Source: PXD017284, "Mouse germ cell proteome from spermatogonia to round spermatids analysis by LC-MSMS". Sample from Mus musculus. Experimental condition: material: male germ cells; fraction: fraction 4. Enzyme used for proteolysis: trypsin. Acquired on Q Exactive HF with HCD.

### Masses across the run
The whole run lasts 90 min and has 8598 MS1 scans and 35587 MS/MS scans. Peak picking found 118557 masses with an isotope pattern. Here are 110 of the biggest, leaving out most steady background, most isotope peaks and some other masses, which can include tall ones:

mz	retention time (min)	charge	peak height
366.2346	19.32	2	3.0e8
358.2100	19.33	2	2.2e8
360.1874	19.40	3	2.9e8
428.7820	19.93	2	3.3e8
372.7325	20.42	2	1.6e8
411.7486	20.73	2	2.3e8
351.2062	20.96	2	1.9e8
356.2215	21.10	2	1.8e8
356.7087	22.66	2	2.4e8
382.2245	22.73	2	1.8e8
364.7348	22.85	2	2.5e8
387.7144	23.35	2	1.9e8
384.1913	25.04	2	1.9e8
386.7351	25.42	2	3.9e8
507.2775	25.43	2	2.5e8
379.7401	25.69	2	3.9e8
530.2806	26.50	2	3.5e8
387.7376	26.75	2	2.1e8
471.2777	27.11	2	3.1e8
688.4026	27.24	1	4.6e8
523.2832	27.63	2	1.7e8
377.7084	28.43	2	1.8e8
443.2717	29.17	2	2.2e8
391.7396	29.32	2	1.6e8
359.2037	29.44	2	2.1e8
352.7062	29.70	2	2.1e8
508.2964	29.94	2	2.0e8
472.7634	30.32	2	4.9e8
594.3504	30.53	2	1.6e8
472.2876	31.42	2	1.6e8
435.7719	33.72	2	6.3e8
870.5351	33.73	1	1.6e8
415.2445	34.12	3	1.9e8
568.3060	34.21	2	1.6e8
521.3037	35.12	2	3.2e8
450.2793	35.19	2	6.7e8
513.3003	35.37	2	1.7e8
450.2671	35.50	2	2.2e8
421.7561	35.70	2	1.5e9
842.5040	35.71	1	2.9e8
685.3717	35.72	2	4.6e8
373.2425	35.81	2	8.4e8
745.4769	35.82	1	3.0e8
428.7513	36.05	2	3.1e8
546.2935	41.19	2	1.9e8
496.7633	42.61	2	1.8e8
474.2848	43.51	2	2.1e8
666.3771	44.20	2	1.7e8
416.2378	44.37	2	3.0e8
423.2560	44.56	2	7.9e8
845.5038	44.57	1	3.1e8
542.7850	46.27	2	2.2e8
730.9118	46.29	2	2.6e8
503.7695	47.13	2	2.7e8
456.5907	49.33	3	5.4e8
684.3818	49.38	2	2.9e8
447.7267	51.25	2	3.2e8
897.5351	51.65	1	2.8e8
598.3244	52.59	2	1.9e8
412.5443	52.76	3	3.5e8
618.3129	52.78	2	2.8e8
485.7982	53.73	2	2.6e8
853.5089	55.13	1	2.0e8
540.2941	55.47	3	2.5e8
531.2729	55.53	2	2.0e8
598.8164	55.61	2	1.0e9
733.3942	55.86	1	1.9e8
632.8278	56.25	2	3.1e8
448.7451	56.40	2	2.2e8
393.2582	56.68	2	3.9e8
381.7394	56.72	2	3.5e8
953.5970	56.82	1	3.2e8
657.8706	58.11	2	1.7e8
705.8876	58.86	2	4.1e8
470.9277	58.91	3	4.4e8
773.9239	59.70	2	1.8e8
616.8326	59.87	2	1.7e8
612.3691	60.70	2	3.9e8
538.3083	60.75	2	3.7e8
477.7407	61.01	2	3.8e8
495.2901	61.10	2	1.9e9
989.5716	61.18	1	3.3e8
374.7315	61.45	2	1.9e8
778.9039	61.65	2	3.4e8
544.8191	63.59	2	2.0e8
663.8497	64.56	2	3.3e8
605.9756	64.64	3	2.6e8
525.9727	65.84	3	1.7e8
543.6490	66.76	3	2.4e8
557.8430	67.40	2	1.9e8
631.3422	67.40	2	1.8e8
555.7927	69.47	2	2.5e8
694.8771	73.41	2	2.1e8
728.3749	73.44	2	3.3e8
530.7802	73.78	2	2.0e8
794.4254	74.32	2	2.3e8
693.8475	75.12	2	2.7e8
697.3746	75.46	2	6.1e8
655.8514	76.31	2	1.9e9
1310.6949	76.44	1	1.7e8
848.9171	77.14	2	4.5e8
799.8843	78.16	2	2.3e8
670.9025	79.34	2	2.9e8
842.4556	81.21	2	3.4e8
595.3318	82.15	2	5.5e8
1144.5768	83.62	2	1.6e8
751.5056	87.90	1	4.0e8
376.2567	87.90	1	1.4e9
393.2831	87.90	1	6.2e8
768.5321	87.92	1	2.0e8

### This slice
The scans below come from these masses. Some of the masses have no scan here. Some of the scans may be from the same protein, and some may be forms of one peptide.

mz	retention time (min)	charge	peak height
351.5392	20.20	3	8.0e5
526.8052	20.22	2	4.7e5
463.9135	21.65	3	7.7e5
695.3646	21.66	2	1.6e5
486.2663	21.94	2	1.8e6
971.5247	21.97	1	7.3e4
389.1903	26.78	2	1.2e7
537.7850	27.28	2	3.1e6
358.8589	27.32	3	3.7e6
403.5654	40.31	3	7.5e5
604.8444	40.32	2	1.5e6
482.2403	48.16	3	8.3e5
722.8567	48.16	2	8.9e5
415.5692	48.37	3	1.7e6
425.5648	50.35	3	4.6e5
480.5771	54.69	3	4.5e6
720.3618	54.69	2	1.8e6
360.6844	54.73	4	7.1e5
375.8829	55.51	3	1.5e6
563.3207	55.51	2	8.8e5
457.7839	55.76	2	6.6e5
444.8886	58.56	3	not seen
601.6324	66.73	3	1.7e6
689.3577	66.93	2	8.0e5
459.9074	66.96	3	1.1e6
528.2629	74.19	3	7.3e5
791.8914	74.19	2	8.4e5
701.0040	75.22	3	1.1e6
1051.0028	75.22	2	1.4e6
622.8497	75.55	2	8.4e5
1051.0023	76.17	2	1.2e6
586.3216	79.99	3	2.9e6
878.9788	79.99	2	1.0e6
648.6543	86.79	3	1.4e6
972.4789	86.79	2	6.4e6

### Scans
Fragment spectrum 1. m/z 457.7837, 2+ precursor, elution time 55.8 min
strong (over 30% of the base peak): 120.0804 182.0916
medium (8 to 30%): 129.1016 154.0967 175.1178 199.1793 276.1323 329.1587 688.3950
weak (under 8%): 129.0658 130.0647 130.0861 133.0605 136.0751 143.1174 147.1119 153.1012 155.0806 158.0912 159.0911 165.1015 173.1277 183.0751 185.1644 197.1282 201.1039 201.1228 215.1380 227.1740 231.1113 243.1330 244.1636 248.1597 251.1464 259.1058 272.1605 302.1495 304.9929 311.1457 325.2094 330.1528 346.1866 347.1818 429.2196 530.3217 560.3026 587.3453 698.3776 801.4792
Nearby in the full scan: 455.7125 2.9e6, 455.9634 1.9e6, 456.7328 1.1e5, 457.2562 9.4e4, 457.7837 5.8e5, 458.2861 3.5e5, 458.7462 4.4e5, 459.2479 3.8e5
Fragment annotation: y(1) +R (175.1178); y(4) +LLE (530.3217); y(5) +G (587.3453); y(6) +T (688.3950); y(7) +L (801.4792); b(2) +IL (227.1740); y(1)-NH3 (158.0912); a(2) (199.1793); internal LTG (272.1605)
Top candidate: ILTGLLER
Posterior probability: 95%
Could also be: n/a
Protein: F-box only protein 16 (Fbxo16, Q9QZM9)

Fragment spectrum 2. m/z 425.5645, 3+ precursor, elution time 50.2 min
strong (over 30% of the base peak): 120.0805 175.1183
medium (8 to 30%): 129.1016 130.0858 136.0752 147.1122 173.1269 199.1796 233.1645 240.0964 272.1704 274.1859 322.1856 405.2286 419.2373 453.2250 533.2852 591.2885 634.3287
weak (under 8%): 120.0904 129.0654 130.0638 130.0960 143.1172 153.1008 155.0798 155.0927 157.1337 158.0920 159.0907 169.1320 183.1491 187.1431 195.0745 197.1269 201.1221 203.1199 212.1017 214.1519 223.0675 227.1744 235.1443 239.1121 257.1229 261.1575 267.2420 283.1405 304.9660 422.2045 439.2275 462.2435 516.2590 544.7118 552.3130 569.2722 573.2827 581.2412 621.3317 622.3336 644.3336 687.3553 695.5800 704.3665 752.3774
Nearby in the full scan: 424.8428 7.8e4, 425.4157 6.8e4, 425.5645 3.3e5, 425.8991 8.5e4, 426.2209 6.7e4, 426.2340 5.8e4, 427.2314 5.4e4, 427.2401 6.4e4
Fragment annotation: y(1) +R (175.1183); y(2) +V (274.1859); y(3) +M (405.2286); y(3)(2+) (203.1199); y(4) +Q (533.2852); y(5) +T (634.3287); b(2) +QQ (257.1229); y(1)-NH3 (158.0920); y(4)-NH3 (516.2590); y(6)-H2O (687.3553); b(2)-H2O (239.1121); b(2)-NH3 (240.0964); b(4)-H2O (439.2275); b(5)-H2O (552.3130)
Top candidate: QQISLATQMVR
Posterior probability: 99%
Could also be: n/a
Protein: T-complex protein 1 subunit epsilon (Cct5, P80316)

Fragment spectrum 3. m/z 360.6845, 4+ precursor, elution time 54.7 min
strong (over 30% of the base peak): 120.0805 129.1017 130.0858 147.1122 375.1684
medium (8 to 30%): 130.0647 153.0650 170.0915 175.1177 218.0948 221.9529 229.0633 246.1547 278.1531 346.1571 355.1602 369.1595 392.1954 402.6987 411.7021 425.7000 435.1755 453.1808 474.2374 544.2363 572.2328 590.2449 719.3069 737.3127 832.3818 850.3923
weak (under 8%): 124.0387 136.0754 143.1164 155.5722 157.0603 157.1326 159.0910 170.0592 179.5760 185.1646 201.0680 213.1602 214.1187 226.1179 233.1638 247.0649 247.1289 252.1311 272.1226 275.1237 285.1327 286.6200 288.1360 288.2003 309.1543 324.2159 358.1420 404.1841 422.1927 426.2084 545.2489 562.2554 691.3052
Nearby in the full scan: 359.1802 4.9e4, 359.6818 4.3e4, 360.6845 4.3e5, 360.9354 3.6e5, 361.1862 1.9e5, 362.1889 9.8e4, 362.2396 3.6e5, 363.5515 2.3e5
Fragment annotation: y(1) +K (147.1122); y(2) +M (278.1531); y(3) +N (392.1954); b(3) +EWH (453.1808); b(4) +H (590.2449); b(5) +F (737.3127); b(5)(2+) (369.1595); b(6) +L (850.3923); b(6)(2+) (425.7000); y(1)-H2O (129.1017); y(1)-NH3 (130.0858); y(3)-NH3 (375.1684); y(4)-NH3 (474.2374); b(3)-H2O (435.1755); b(3)-H2O(2+) (218.0948); b(4)-H2O (572.2328); b(4)-H2O(2+) (286.6200); b(5)-H2O (719.3069); b(6)-H2O (832.3818); a(2) (288.1360); internal LV-CO (185.1646); internal LV (213.1602); internal VN (214.1187); internal HH-CO (247.1289); internal HH (275.1237); internal HF (285.1327); internal HHF (422.1927); immonium F (120.0805); immonium W (159.0910)
Top candidate: EWHHFLVVNMK
Posterior probability: 99%
Could also be: n/a
Protein: Phosphatidylethanolamine-binding protein 1 (Pebp1, P70296) (or a close relative)

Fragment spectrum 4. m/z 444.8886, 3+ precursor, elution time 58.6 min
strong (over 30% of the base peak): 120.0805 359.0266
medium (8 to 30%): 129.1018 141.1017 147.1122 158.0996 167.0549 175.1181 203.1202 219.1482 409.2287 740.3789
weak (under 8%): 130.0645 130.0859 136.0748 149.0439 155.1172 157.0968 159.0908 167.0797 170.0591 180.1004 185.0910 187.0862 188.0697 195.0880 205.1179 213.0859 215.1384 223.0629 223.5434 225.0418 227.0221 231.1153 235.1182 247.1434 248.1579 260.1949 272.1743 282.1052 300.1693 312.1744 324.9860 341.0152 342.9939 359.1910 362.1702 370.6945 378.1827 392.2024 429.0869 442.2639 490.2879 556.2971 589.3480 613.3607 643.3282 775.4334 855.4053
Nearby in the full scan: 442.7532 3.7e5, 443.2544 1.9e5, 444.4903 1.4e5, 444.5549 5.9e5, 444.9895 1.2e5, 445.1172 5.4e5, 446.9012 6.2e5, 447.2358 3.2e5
Fragment annotation: y(1) +R (175.1181); y(2) +H (312.1744); y(3) +P (409.2287); y(3)(2+) (205.1179); y(4) +F (556.2971); y(5) +S (643.3282); y(6) +P (740.3789); y(6)(2+) (370.6945); y(7) +D (855.4053); b(2) +MV (231.1153); b(3) +F (378.1827); y(3)-NH3 (392.2024); a(2) (203.1202); internal FVD (362.1702); immonium F (120.0805)
Top candidate: MVFVDPSFPHR as its M+1 isotope
Posterior probability: 99%
Could also be: n/a
Protein: Zinc finger SWIM domain-containing protein 3 (Zswim3, Q8CFL8)

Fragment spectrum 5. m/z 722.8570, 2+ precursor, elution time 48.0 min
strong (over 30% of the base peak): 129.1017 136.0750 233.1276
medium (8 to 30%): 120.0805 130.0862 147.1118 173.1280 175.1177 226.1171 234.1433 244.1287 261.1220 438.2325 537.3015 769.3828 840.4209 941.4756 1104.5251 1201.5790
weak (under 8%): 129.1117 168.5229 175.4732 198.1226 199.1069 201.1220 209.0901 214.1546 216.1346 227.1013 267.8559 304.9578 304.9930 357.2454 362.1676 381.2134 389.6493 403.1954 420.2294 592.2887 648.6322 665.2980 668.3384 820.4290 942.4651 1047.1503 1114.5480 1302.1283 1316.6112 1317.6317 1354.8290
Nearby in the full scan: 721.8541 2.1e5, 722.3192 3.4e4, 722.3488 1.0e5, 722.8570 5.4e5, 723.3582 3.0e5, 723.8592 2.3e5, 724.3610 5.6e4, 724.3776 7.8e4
Fragment annotation: y(1) +K (147.1118); y(2) +S (234.1433); y(3) +F (381.2134); y(4) +G (438.2325); y(5) +V (537.3015); y(6) +M (668.3384); y(7) +T (769.3828); y(8) +A (840.4209); y(9) +T (941.4756); y(10) +Y (1104.5251); y(11) +P (1201.5790); y(12) +D (1316.6112); b(2) +KD (244.1287); y(1)-H2O (129.1017); y(1)-NH3 (130.0862); y(4)-H2O (420.2294); y(11)-H2O(2+) (592.2887); b(2)-H2O (226.1171); b(2)-NH3 (227.1013); a(2) (216.1346); internal PY-CO (233.1276); internal PY (261.1220); internal PYT (362.1676); internal ATMV (403.1954); immonium F (120.0805); immonium Y (136.0750)
Top candidate: KDPYTATMVGFSK
Posterior probability: 99%
Could also be: n/a
Protein: TBC1 domain family member 15 (Tbc1d15, Q9CXF4)

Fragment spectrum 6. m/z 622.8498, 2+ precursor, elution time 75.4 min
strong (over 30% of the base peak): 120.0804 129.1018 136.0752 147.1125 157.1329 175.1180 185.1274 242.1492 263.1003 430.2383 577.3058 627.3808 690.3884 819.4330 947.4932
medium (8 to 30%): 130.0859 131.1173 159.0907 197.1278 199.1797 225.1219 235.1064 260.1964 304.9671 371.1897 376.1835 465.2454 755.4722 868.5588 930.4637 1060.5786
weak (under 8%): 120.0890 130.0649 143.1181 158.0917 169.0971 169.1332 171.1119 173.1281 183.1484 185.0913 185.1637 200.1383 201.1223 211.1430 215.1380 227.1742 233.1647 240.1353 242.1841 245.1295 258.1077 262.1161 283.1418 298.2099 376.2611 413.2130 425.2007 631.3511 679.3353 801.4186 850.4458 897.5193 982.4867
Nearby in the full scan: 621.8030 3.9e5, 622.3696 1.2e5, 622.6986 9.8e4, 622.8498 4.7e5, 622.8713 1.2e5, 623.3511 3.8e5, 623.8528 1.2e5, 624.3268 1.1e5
Fragment annotation: y(1) +R (175.1180); y(4) +PSA (430.2383); y(5) +F (577.3058); y(6) +I (690.3884); y(7) +E (819.4330); y(8) +Q (947.4932); y(9) +L (1060.5786); b(2) +AI (185.1274); b(3) +L (298.2099); y(1)-NH3 (158.0917); y(4)-NH3 (413.2130); y(7)-H2O (801.4186); y(8)-NH3 (930.4637); y(8)-H2O(2+) (465.2454); a(2) (157.1329); internal PS (185.0913); internal IL-CO (199.1797); internal IL (227.1742); internal LQ (242.1492); internal FP (245.1295); internal QE (258.1077); internal LQE (371.1897); immonium F (120.0804)
Top candidate: AILQEIFPSAR
Posterior probability: 99%
Could also be: n/a
Protein: Zinc finger SWIM domain-containing protein 3 (Zswim3, Q8CFL8)

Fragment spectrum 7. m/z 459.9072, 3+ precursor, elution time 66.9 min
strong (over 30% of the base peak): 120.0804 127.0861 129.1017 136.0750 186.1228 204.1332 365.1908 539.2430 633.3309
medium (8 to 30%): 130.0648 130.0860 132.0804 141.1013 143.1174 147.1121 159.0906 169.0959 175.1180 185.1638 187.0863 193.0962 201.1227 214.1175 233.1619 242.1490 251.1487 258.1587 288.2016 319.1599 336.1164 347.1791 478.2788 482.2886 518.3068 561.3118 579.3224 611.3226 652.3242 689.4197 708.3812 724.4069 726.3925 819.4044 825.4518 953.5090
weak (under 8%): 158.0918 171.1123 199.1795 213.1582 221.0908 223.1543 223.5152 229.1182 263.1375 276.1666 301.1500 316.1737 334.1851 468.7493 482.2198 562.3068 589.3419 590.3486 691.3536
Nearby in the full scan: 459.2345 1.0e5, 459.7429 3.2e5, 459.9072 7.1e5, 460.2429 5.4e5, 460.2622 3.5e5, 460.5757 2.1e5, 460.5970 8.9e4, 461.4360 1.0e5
Fragment annotation: y(1) +K (147.1121); y(2) +G (204.1332); y(3) +D (319.1599); y(4) +Y (482.2198); y(5) +G (539.2430); y(6) +L (652.3242); b(3) +NLH (365.1908); b(4) +L (478.2788); b(5) +T (579.3224); b(6) +F (726.3925); y(1)-H2O (129.1017); y(1)-NH3 (130.0860); y(2)-H2O (186.1228); y(3)-H2O (301.1500); b(3)-H2O (347.1791); b(5)-H2O (561.3118); b(6)-H2O (708.3812); internal LG-CO (143.1174); internal LG (171.1123); internal GY-CO (193.0962); internal GY (221.0908); internal LH-CO (223.1543); internal LH (251.1487); internal GYD (336.1164); immonium F (120.0804); immonium Y (136.0750)
Top candidate: NLHLTFLGYDGK
Posterior probability: 99%
Could also be: n/a
Protein: Xylosyl- and glucuronyltransferase LARGE2 (Large2, Q5XPT3)
Probable second peptide in the scan: NVVLQTLEGHLR/3 at m/z 460.26, with y(1) (175.1180); b(2) (214.1175); y(2) (288.2016); y(5) (611.3226); y(6) (724.4069); y(7) (825.4518); y(8) (953.5090)

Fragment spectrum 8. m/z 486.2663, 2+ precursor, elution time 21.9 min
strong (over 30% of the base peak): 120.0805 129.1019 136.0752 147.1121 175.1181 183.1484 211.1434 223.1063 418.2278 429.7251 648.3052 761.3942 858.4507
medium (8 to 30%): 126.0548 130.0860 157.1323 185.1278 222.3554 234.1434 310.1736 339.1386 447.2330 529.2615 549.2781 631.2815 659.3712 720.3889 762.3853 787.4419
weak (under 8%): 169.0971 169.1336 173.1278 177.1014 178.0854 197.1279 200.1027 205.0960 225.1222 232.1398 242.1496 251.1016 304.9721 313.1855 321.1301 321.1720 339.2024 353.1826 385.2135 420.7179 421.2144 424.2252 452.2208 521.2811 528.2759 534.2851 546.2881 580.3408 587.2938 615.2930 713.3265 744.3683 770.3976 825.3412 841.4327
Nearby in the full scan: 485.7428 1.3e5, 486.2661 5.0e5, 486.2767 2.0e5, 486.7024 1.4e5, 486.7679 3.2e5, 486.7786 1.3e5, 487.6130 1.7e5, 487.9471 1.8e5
Fragment annotation: y(1) +K (147.1121); y(2) +Y (310.1736); y(3) +H (447.2330); y(5) +SN (648.3052); y(6) +L (761.3942); y(7) +P (858.4507); y(7)(2+) (429.7251); b(2) +IP (211.1434); y(1)-H2O (129.1019); y(1)-NH3 (130.0860); y(5)-NH3 (631.2815); y(6)-NH3 (744.3683); y(7)-H2O(2+) (420.7179); y(7)-NH3(2+) (421.2144); a(2) (183.1484); internal SNH-H2O (321.1301); internal SNH (339.1386); internal LSNH (452.2208); internal PLSNH (549.2781); immonium Y (136.0752)
Top candidate: IPLSNHYK
Posterior probability: 99%
Could also be: n/a
Protein: Oxysterol-binding protein-related protein 11 (Osbpl11, Q8CI95)

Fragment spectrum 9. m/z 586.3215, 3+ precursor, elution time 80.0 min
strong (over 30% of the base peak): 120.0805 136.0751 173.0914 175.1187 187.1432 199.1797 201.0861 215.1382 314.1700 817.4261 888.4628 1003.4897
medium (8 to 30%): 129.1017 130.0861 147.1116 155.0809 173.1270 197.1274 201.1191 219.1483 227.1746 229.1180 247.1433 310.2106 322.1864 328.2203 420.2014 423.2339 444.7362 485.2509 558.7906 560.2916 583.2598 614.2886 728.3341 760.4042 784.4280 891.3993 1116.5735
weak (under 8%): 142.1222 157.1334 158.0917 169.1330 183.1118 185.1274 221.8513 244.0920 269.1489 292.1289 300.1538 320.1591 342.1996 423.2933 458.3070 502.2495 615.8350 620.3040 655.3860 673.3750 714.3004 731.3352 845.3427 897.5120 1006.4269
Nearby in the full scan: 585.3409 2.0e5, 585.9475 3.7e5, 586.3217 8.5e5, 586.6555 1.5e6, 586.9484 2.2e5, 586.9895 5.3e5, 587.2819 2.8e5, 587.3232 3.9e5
Fragment annotation: y(1) +R (175.1187); y(2) +F (322.1864); y(3) +T (423.2339); y(4) +H (560.2916); y(5) +L (673.3750); y(6) +S (760.4042); y(7) +G (817.4261); y(8) +A (888.4628); y(8)(2+) (444.7362); y(9) +D (1003.4897); y(9)(2+) (502.2495); y(10) +L (1116.5735); y(10)(2+) (558.7906); b(2) +AE (201.0861); b(3) +L (314.1700); y(1)-NH3 (158.0917); a(2) (173.0914); internal LT-CO (187.1432); internal LT-H2O (197.1274); internal LL-CO (199.1797); internal LT (215.1382); internal LL (227.1746); internal LD (229.1180); internal DAG (244.0920); internal LDA (300.1538); internal LLT-H2O (310.2106); internal LLT (328.2203); internal LLD (342.1996); immonium F (120.0805)
Top candidate: AELLTLLDAGSLHTFR
Posterior probability: 99%
Could also be: n/a
Protein: Xylosyl- and glucuronyltransferase LARGE2 (Large2, Q5XPT3)
Probable second peptide in the scan: TVVGQITVDMMYGGMR/3 at m/z 586.61, with y(4) (420.2014); y(5) (583.2598); y(6) (714.3004); y(7) (845.3427)

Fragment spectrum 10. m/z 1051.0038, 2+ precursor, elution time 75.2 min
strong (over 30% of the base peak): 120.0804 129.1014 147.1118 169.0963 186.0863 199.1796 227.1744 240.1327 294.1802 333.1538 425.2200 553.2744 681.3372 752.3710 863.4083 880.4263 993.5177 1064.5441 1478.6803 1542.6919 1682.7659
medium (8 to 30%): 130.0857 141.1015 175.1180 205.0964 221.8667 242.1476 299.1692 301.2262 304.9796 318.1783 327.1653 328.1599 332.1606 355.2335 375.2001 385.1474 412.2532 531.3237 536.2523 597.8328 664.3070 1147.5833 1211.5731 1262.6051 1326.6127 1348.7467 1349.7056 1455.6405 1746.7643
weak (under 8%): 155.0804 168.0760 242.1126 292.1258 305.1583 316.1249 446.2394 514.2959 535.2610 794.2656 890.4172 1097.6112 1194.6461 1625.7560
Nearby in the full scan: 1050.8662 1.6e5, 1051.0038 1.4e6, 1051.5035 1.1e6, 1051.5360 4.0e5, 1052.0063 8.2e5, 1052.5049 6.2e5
Fragment annotation: y(1) +K (147.1118); y(2) +F (294.1802); y(3) +M (425.2200); y(4) +Q (553.2744); y(5) +Q (681.3372); y(6) +A (752.3710); y(7) +Q (880.4263); y(8) +I (993.5177); y(9) +A (1064.5441); y(10) +M(ox) (1211.5731); y(11) +D (1326.6127); y(12) +E (1455.6405); y(13) +S (1542.6919); y(15) +GF (1746.7643); b(2) +LL (227.1744); b(3) +Q (355.2335); b(4) +G (412.2532); b(8) (890.4172); y(1)-H2O (129.1014); y(1)-NH3 (130.0857); y(4)-NH3 (536.2523); y(5)-NH3 (664.3070); y(7)-NH3 (863.4083); y(10)-CH4SO (1147.5833); y(11)-CH4SO (1262.6051); y(13)-CH4SO (1478.6803); y(14)-CH4SO (1625.7560); y(15)-CH4SO (1682.7659); a(2) (199.1796); internal QG (186.0863); internal GF (205.0964); internal LQ (242.1476); internal GFS (292.1258); internal LQG (299.1692); internal QAQ (328.1599); internal M(ox)AI (332.1606); internal QGF (333.1538); internal LQGF (446.2394); immonium F (120.0804)
Top candidate: LLQGFSEDM(ox)AIQAQQMFK
Posterior probability: 99%
Could also be: n/a
Protein: Histone acetyltransferase type B catalytic subunit (Hat1, Q8BY71)

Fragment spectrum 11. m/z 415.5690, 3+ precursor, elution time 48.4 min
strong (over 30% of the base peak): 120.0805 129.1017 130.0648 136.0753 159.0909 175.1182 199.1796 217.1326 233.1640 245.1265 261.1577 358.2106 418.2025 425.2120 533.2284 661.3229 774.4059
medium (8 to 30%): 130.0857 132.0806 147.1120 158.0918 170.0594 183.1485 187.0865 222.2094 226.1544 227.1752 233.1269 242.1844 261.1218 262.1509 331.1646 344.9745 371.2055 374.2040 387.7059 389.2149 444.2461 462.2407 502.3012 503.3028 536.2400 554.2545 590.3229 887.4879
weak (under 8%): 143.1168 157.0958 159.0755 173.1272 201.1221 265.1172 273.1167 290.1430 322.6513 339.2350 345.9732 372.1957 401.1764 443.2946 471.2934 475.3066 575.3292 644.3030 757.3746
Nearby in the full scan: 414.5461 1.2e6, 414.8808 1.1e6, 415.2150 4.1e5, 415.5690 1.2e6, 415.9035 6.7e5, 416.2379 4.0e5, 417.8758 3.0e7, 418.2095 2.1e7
Fragment annotation: y(1) +R (175.1182); y(2) +D (290.1430); y(3) +Q (418.2025); y(4) +D (533.2284); y(5) +K (661.3229); y(5)(2+) (331.1646); y(6) +I (774.4059); y(6)(2+) (387.7059); y(7) +I (887.4879); y(7)(2+) (444.2461); b(2) +PF (245.1265); b(3) +L (358.2106); b(4) +I (471.2934); y(1)-NH3 (158.0918); y(2)-NH3 (273.1167); y(3)-NH3 (401.1764); y(5)-NH3(2+) (322.6513); y(6)-NH3 (757.3746); a(2) (217.1326); internal LI-CO (199.1796); internal LI (227.1752); internal FL-CO (233.1640); internal IK (242.1844); internal FL (261.1577); immonium F (120.0805)
Top candidate: PFLIIKDQDR
Posterior probability: 99%
Could also be: n/a
Protein: T-complex protein 1 subunit epsilon (Cct5, P80316)

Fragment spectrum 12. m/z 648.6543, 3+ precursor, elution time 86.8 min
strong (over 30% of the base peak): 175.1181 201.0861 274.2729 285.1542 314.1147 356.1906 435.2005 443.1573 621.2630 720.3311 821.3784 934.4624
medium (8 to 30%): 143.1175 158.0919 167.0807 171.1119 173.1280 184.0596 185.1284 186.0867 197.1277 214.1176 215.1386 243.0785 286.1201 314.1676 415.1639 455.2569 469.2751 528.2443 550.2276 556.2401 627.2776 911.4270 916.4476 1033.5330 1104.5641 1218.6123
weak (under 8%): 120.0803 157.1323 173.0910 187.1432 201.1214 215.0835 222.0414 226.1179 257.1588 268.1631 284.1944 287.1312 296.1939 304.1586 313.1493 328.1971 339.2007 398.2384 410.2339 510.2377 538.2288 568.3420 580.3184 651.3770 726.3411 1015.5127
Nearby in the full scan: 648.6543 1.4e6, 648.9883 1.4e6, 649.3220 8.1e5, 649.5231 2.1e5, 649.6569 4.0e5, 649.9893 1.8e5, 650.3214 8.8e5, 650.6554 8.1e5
Fragment annotation: y(1) +R (175.1181); y(2) +E (304.1586); y(3) +M (435.2005); y(4) +D (550.2276); y(5) +A (621.2630); y(6) +V (720.3311); y(7) +T (821.3784); y(8) +L (934.4624); y(9) +V (1033.5330); y(10) +A (1104.5641); y(11) +N (1218.6123); b(2) +(pyro)-QM (243.0785); b(3) +A (314.1147); b(4) +E (443.1573); b(5) +I (556.2401); b(6) +A (627.2776); b(7) +V (726.3411); b(9) +NA (911.4270); y(1)-NH3 (158.0919); y(2)-NH3 (287.1312); y(8)-H2O (916.4476); y(9)-H2O (1015.5127); b(5)-H2O (538.2288); a(2) (215.0835); a(3) (286.1201); a(4) (415.1639); a(5) (528.2443); internal AV-CO (143.1175); internal IA-CO (157.1323); internal AV (171.1119); internal AE-CO (173.0910); internal TV-CO (173.1280); internal IA (185.1284); internal NA (186.0867); internal LT-CO (187.1432); internal LT-H2O (197.1277); internal AE (201.0861); internal TV (201.1214); internal VN (214.1176); internal LT (215.1386); internal IAV (284.1944); internal AVN (285.1542); internal AEI (314.1676); internal AVNA (356.1906); internal IAVN (398.2384)
Top candidate: (pyro)-QMAEIAVNAVLTVADMER
Posterior probability: 99%
Could also be: n/a
Protein: T-complex protein 1 subunit epsilon (Cct5, P80316)

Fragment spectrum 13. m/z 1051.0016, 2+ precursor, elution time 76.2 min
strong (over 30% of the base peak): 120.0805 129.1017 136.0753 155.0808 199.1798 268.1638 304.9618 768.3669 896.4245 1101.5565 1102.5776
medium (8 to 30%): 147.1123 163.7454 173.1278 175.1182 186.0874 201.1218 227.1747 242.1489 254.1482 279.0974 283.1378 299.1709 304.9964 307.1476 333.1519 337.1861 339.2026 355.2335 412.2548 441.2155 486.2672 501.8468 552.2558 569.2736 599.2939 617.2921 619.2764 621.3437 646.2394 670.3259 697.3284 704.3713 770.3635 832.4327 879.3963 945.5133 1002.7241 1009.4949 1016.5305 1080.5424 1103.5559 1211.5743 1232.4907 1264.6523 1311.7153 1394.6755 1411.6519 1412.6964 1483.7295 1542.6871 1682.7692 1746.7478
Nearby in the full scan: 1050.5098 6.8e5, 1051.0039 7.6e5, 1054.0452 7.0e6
Same precursor as scan 10. A modification may sit on another residue here, which would move the fragments between the two sites. Recurring here: scan 10's b(2), b(3), b(4), y(1), y(10) and y(13).
Fragment annotation: y(1) +K (147.1123); y(3) +M(ox)F (441.2155); y(4) +Q (569.2736); y(5) +Q (697.3284); y(6) +A (768.3669); y(7) +Q (896.4245); y(8) +I (1009.4949); y(9) +A (1080.5424); y(10) +M (1211.5743); y(13) +SED (1542.6871); b(2) +LL (227.1747); b(3) +Q (355.2335); b(4) +G (412.2548); y(1)-H2O (129.1017); y(6)-CH4SO (704.3713); y(7)-CH4SO (832.4327); y(7)-NH3 (879.3963); y(8)-CH4SO (945.5133); y(15)-CH4SO (1682.7692); a(2) (199.1798); internal LQG (299.1709); internal QGF (333.1519); immonium F (120.0805)
Top candidate: LLQGFSEDMAIQAQQM(ox)FK
Posterior probability: 99%
Could also be: n/a
Protein: Histone acetyltransferase type B catalytic subunit (Hat1, Q8BY71)

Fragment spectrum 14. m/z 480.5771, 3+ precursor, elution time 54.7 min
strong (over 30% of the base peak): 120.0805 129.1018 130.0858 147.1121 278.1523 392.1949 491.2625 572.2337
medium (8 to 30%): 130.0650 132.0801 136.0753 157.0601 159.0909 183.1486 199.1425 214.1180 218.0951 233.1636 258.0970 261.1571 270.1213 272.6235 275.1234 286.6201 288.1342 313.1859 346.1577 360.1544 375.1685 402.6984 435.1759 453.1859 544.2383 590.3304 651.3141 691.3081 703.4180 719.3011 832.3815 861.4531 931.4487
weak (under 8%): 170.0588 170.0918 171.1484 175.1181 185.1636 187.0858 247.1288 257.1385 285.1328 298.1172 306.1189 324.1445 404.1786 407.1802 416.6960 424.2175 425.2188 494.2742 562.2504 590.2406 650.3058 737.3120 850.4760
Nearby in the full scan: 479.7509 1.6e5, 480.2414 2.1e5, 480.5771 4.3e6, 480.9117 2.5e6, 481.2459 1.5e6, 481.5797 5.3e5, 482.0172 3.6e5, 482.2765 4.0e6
The same neutral mass as scan 3, at another charge and at about the same time. The peaks in common include that scan's b(3), b(4), b(5), y(1), y(2) and y(3).
Fragment annotation: y(1) +K (147.1121); y(2) +M (278.1523); y(3) +N (392.1949); y(4) +V (491.2625); y(5) +V (590.3304); y(6) +L (703.4180); y(7) +F (850.4760); y(8)(2+) +H (494.2742); b(3) +EWH (453.1859); b(4) +H (590.2406); b(5) +F (737.3120); y(1)-H2O (129.1018); y(1)-NH3 (130.0858); y(3)-NH3 (375.1685); b(2)-H2O (298.1172); b(3)-H2O (435.1759); b(4)-H2O (572.2337); b(4)-H2O(2+) (286.6201); b(5)-H2O (719.3011); b(5)-H2O(2+) (360.1544); b(6)-H2O (832.3815); b(6)-H2O(2+) (416.6960); b(7)-H2O (931.4487); a(2) (288.1342); a(4) (562.2504); internal VV-CO (171.1484); internal VV (199.1425); internal VN (214.1180); internal FL-CO (233.1636); internal HH-CO (247.1288); internal HF-CO (257.1385); internal FL (261.1571); internal HH (275.1234); internal HF (285.1328); internal VVN (313.1859); internal WH (324.1445); immonium F (120.0805); immonium W (159.0909)
Top candidate: EWHHFLVVNMK
Posterior probability: 99%
Could also be: n/a
Protein: Phosphatidylethanolamine-binding protein 1 (Pebp1, P70296) (or a close relative)

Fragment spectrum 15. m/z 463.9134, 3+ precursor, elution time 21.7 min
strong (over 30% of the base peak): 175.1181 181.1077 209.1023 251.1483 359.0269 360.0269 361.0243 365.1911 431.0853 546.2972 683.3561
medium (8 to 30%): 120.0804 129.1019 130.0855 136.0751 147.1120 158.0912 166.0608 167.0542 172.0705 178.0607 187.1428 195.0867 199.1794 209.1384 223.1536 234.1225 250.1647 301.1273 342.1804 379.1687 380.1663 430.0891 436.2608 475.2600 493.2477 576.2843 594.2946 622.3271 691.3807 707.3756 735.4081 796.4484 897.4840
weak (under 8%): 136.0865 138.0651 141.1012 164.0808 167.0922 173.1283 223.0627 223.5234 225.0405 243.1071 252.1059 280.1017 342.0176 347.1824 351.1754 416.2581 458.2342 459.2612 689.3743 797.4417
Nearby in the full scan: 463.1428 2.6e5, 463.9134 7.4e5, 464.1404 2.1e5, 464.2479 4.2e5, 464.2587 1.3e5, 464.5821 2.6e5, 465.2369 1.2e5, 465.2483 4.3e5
Fragment annotation: y(1) +R (175.1181); y(4) +NSV (475.2600); y(5) +A (546.2972); y(6) +H (683.3561); y(6)(2+) (342.1804); y(7) +L (796.4484); y(8) +T (897.4840); b(2) +HA (209.1023); b(4) +GN (380.1663); b(5) +L (493.2477); b(6) +T (594.2946); b(7) +L (707.3756); y(1)-NH3 (158.0912); b(6)-H2O (576.2843); b(7)-H2O (689.3743); a(2) (181.1077); prec-NH3(3+) (458.2342); internal AGN (243.1071)
Top candidate: HAGNLTLHANSVR
Posterior probability: 99%
Could also be: n/a
Protein: Cerebellar degeneration-related protein 2-like (Cdr2l, A2A6T1)

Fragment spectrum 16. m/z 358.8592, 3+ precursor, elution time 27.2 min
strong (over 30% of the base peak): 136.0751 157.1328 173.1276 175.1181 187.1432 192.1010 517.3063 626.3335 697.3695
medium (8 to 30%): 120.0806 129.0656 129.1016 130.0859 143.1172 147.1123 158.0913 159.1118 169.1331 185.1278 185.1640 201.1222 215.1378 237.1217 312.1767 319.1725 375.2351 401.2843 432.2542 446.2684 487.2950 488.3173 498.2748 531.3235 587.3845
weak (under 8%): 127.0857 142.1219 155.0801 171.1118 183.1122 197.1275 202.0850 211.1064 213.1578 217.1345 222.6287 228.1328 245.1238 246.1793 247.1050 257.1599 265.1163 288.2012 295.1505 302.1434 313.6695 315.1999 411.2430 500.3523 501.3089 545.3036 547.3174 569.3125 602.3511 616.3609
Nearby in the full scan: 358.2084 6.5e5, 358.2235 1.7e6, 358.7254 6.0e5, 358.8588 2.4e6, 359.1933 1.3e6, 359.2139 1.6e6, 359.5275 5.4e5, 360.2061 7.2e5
Fragment annotation: y(1) +R (175.1181); y(2) +H (312.1767); y(3) +V (411.2430); y(4) +S (498.2748); y(5) +A (569.3125); y(6) +G (626.3335); y(6)(2+) (313.6695); y(7) +A (697.3695); b(2) +YT (265.1163); y(1)-NH3 (158.0913); y(2)-NH3 (295.1505); b(2)-H2O (247.1050); a(2) (237.1217); immonium Y (136.0751)
Top candidate: YTIAGASVHR
Posterior probability: 99%
Could also be: n/a
Protein: Cytoskeleton-associated protein 2 (Ckap2, Q3V1H1)

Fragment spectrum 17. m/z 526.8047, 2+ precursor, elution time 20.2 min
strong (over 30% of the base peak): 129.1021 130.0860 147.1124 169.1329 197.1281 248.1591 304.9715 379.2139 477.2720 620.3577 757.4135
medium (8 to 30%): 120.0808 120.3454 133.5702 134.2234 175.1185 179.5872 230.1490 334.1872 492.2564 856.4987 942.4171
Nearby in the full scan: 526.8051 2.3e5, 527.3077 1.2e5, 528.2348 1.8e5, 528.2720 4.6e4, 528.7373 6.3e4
Fragment annotation: y(1) +K (147.1124); y(2) +T (248.1591); y(6) (620.3577); y(7) +H (757.4135); y(7)(2+) (379.2139); y(9)(2+) +PV (477.2720); b(2) +VP (197.1281); y(1)-H2O (129.1021); y(1)-NH3 (130.0860); y(2)-H2O (230.1490); a(2) (169.1329); internal PVH (334.1872)
Top candidate: VPVHSVSVTK
Posterior probability: 99%
Could also be: n/a
Protein: Neurobeachin-like protein 2 (Nbeal2, Q6ZQA0)

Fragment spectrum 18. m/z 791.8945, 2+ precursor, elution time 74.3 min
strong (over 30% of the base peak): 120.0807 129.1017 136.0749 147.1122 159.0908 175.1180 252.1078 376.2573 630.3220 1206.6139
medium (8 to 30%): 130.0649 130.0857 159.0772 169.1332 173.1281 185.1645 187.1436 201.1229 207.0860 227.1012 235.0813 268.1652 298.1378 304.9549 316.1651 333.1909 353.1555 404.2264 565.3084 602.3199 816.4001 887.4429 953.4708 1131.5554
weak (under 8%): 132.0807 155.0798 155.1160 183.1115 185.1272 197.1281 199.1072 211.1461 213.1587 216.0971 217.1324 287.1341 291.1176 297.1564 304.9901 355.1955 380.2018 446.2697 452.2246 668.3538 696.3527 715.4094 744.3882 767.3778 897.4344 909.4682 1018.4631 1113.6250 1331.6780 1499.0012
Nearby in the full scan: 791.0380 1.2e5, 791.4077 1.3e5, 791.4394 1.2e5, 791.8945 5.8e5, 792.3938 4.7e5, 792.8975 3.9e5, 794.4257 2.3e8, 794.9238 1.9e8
Fragment annotation: y(1) +K (147.1122); y(2) +W (333.1909); y(3) +A (404.2264); y(5) +PE (630.3220); y(6) +W (816.4001); y(7) +A (887.4429); y(8) +M (1018.4631); y(9) +L (1131.5554); y(11) +TV (1331.6780); b(2) +HN (252.1078); b(3) +T (353.1555); b(4) +V (452.2246); b(5) +L (565.3084); b(6) +M (696.3527); b(7) +A (767.3778); b(8) +W (953.4708); y(1)-H2O (129.1017); y(1)-NH3 (130.0857); y(2)-NH3 (316.1651); b(2)-NH3 (235.0813); a(6) (668.3538); internal TV-CO (173.1281); internal TV-H2O (183.1115); internal VL-CO (185.1645); internal PE-CO (199.1072); internal TV (201.1229); internal VL (213.1587); internal NT (216.0971); internal PE (227.1012); internal PEA (298.1378); immonium W (159.0908)
Top candidate: HNTVLMAWPEAWK
Posterior probability: 99%
Could also be: n/a
Protein: Solute carrier family 12 member 7 (Slc12a7, Q9WVL3)

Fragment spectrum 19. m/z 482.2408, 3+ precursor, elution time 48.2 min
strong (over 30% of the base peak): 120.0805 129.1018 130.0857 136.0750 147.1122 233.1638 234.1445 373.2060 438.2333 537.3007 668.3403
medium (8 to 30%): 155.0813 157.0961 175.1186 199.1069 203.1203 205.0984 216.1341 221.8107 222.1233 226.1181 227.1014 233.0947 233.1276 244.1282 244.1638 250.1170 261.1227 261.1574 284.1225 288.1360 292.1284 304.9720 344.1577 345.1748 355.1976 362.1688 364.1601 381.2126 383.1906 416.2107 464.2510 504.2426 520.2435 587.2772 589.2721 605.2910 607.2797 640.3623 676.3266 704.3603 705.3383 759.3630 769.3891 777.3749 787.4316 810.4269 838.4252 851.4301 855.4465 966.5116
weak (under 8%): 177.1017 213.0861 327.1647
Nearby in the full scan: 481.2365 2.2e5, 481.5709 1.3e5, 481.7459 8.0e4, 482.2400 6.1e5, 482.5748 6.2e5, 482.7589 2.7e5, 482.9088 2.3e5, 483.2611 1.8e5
Same neutral mass as scan 5, in a different charge state and at about the same time. The peaks in common include that scan's b(2), y(1), y(2), y(3), y(4), y(5), y(6) and y(7).
Fragment annotation: y(1) +K (147.1122); y(2) +S (234.1445); y(3) +F (381.2126); y(4) +G (438.2333); y(5) +V (537.3007); y(6) +M (668.3403); y(7) +T (769.3891); b(2) +KD (244.1282); b(4) +PY (504.2426); b(5) +T (605.2910); b(6) +A (676.3266); b(7) +T (777.3749); y(1)-H2O (129.1018); y(1)-NH3 (130.0857); b(2)-H2O (226.1181); b(2)-NH3 (227.1014); b(5)-H2O (587.2772); b(7)-H2O (759.3630); a(2) (216.1341); internal VG (157.0961); internal GF-CO (177.1017); internal GF (205.0984); internal DP (213.0861); internal TM (233.0947); internal PY-CO (233.1276); internal PY (261.1227); internal MVG (288.1360); internal GFS (292.1284); internal PYT-H2O (344.1577); internal PYT (362.1688); immonium F (120.0805); immonium Y (136.0750)
Top candidate: KDPYTATMVGFSK
Posterior probability: 99%
Could also be: n/a
Protein: TBC1 domain family member 15 (Tbc1d15, Q9CXF4)

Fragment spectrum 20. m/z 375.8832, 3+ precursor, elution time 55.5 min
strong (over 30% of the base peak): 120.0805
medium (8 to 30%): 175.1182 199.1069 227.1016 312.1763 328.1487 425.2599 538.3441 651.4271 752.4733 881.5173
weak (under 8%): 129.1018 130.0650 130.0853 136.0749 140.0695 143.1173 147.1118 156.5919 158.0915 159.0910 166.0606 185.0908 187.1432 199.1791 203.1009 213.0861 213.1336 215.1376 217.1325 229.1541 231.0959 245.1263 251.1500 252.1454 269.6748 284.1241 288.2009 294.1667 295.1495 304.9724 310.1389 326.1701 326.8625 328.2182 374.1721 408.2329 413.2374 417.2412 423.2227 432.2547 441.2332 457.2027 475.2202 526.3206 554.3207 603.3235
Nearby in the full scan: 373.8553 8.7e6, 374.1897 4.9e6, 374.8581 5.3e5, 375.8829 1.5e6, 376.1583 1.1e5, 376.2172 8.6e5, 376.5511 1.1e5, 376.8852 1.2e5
Fragment annotation: y(1) +R (175.1182); y(2) +H (312.1763); y(2)(2+) (156.5919); y(3) +L (425.2599); y(3)(2+) (213.1336); y(4) +L (538.3441); y(4)(2+) (269.6748); y(5) +L (651.4271); y(6) +T (752.4733); y(7) +E (881.5173); y(8)(3+) +P (326.8625); b(2) +FP (245.1263); b(3) +E (374.1721); b(4) +T (475.2202); y(1)-NH3 (158.0915); y(2)-H2O (294.1667); y(2)-NH3 (295.1495); y(3)-NH3 (408.2329); y(7)-H2O(2+) (432.2547); b(4)-H2O (457.2027); a(2) (217.1325); internal TL-CO (187.1432); internal PE-CO (199.1069); internal ET-CO (203.1009); internal ET-H2O (213.0861); internal TL (215.1376); internal PE (227.1016); internal ET (231.0959); internal LH (251.1500); internal PET-H2O (310.1389); internal PET (328.1487); internal PETL (441.2332); immonium F (120.0805)
Top candidate: FPETLLLHR
Posterior probability: 99%
Could also be: n/a
Protein: Zinc finger SWIM domain-containing protein 3 (Zswim3, Q8CFL8)

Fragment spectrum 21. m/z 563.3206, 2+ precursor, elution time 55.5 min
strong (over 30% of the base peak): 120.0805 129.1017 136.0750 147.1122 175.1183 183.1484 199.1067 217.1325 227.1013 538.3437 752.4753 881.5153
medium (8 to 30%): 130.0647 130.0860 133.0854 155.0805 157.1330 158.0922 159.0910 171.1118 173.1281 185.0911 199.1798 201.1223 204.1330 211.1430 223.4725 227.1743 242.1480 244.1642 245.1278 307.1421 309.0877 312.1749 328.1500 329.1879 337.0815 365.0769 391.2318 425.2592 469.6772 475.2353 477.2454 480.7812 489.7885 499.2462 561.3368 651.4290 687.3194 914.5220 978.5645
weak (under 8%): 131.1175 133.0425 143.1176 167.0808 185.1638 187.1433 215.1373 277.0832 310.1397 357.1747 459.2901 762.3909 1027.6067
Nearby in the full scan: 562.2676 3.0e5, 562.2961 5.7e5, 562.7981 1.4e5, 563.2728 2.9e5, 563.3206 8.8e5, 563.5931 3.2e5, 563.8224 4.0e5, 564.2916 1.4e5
Same neutral mass as scan 20, at another charge and at about the same time. Recurring here: that scan's b(2), y(1), y(2), y(3), y(4), y(5), y(6) and y(7).
Fragment annotation: y(1) +R (175.1183); y(2) +H (312.1749); y(3) +L (425.2592); y(4) +L (538.3437); y(5) +L (651.4290); y(6) +T (752.4753); y(7) +E (881.5153); y(8) +P (978.5645); y(8)(2+) (489.7885); b(2) +FP (245.1278); y(1)-NH3 (158.0922); y(8)-H2O(2+) (480.7812); a(2) (217.1325); internal TL-CO (187.1433); internal PE-CO (199.1067); internal LL-CO (199.1798); internal TL (215.1373); internal PE (227.1013); internal LL (227.1743); internal PET-H2O (310.1397); internal PET (328.1500); immonium F (120.0805)
Top candidate: FPETLLLHR
Posterior probability: 99%
Could also be: n/a
Protein: Zinc finger SWIM domain-containing protein 3 (Zswim3, Q8CFL8)

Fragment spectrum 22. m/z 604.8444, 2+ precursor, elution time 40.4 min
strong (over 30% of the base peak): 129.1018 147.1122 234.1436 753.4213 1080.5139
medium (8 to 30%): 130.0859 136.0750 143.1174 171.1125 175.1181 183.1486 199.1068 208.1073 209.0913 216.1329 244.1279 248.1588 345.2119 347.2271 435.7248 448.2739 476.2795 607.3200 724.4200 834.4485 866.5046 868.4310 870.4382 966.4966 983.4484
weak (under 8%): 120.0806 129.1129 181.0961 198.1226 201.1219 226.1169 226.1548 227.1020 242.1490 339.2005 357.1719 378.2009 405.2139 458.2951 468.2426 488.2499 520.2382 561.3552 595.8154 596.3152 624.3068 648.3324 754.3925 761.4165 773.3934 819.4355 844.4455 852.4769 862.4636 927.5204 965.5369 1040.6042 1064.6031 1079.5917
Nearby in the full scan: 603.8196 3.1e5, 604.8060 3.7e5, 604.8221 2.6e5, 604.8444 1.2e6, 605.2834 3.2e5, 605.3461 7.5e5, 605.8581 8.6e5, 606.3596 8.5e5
Fragment annotation: y(1) +K (147.1122); y(2) +S (234.1436); y(3) +I (347.2271); y(4) +T (448.2739); y(5) +I (561.3552); y(6) +Y (724.4200); y(7) +Q (852.4769); b(2) +KD (244.1279); b(5) +LQY (648.3324); b(6) +I (761.4165); b(7) +T (862.4636); y(1)-H2O (129.1018); y(1)-NH3 (130.0859); b(2)-H2O (226.1169); b(2)-NH3 (227.1020); b(3)-H2O (339.2005); b(4)-NH3 (468.2426); b(7)-H2O (844.4455); a(2) (216.1329); internal DLQ (357.1719); internal YIT (378.2009); internal LQY (405.2139); internal DLQY (520.2382); immonium Y (136.0750)
Top candidate: KDLQYITISK
Posterior probability: 99%
Could also be: n/a
Protein: Afadin (Afdn, Q9QZQ1)

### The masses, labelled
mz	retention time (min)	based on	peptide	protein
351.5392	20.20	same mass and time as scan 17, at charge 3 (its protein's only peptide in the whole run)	VPVHSVSVTK	Nbeal2 (rests on one peptide)
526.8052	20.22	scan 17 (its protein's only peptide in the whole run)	VPVHSVSVTK	Nbeal2 (rests on one peptide)
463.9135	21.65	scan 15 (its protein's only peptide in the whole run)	HAGNLTLHANSVR	Cdr2l (rests on one peptide)
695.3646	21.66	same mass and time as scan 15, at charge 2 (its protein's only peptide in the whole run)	HAGNLTLHANSVR	Cdr2l (rests on one peptide)
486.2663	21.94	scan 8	IPLSNHYK	Osbpl11
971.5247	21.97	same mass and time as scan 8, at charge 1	IPLSNHYK	Osbpl11
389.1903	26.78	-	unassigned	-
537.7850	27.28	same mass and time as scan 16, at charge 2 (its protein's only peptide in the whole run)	YTIAGASVHR	Ckap2 (rests on one peptide)
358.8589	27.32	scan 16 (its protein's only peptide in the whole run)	YTIAGASVHR	Ckap2 (rests on one peptide)
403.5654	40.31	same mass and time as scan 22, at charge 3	KDLQYITISK	Afdn
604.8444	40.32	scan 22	KDLQYITISK	Afdn
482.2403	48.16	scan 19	KDPYTATMVGFSK	Tbc1d15
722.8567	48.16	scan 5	KDPYTATMVGFSK	Tbc1d15
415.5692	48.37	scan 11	PFLIIKDQDR	Cct5
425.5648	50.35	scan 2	QQISLATQMVR	Cct5
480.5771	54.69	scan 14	EWHHFLVVNMK	Pebp1 (or a close relative)
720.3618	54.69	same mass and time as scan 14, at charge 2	EWHHFLVVNMK	Pebp1 (or a close relative)
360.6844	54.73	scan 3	EWHHFLVVNMK	Pebp1 (or a close relative)
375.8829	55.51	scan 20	FPETLLLHR	Zswim3
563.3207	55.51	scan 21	FPETLLLHR	Zswim3
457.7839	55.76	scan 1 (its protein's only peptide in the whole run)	ILTGLLER	Fbxo16 (rests on one peptide)
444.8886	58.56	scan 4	MVFVDPSFPHR as its M+1 isotope	Zswim3
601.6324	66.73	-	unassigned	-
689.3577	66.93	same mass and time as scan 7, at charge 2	NLHLTFLGYDGK	Large2
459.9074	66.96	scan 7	NLHLTFLGYDGK	Large2
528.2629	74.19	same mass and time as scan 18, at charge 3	HNTVLMAWPEAWK	Slc12a7
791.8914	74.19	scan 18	HNTVLMAWPEAWK	Slc12a7
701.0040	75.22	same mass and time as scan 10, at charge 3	LLQGFSEDM(ox)AIQAQQMFK	Hat1
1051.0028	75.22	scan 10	LLQGFSEDM(ox)AIQAQQMFK	Hat1
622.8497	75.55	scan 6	AILQEIFPSAR	Zswim3
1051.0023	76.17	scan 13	LLQGFSEDMAIQAQQM(ox)FK	Hat1
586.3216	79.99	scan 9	AELLTLLDAGSLHTFR	Large2
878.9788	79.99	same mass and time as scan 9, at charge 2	AELLTLLDAGSLHTFR	Large2
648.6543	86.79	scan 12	(pyro)-QMAEIAVNAVLTVADMER	Cct5
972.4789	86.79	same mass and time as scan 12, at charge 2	(pyro)-QMAEIAVNAVLTVADMER	Cct5

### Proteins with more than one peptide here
- Scans 2, 11 and 12: 3 peptides of T-complex protein 1 subunit epsilon (Cct5, P80316). These scans cover residues 15-24, 184-201 and 515-525 of its 541 residues.
- Scans 4, 6, 20 and 21: 3 peptides of Zinc finger SWIM domain-containing protein 3 (Zswim3, Q8CFL8). These scans cover residues 214-222 and 278-299 of its 695 residues.
- Scans 7 and 9: 2 peptides of Xylosyl- and glucuronyltransferase LARGE2 (Large2, Q5XPT3). These scans cover residues 329-340 and 541-556 of its 690 residues.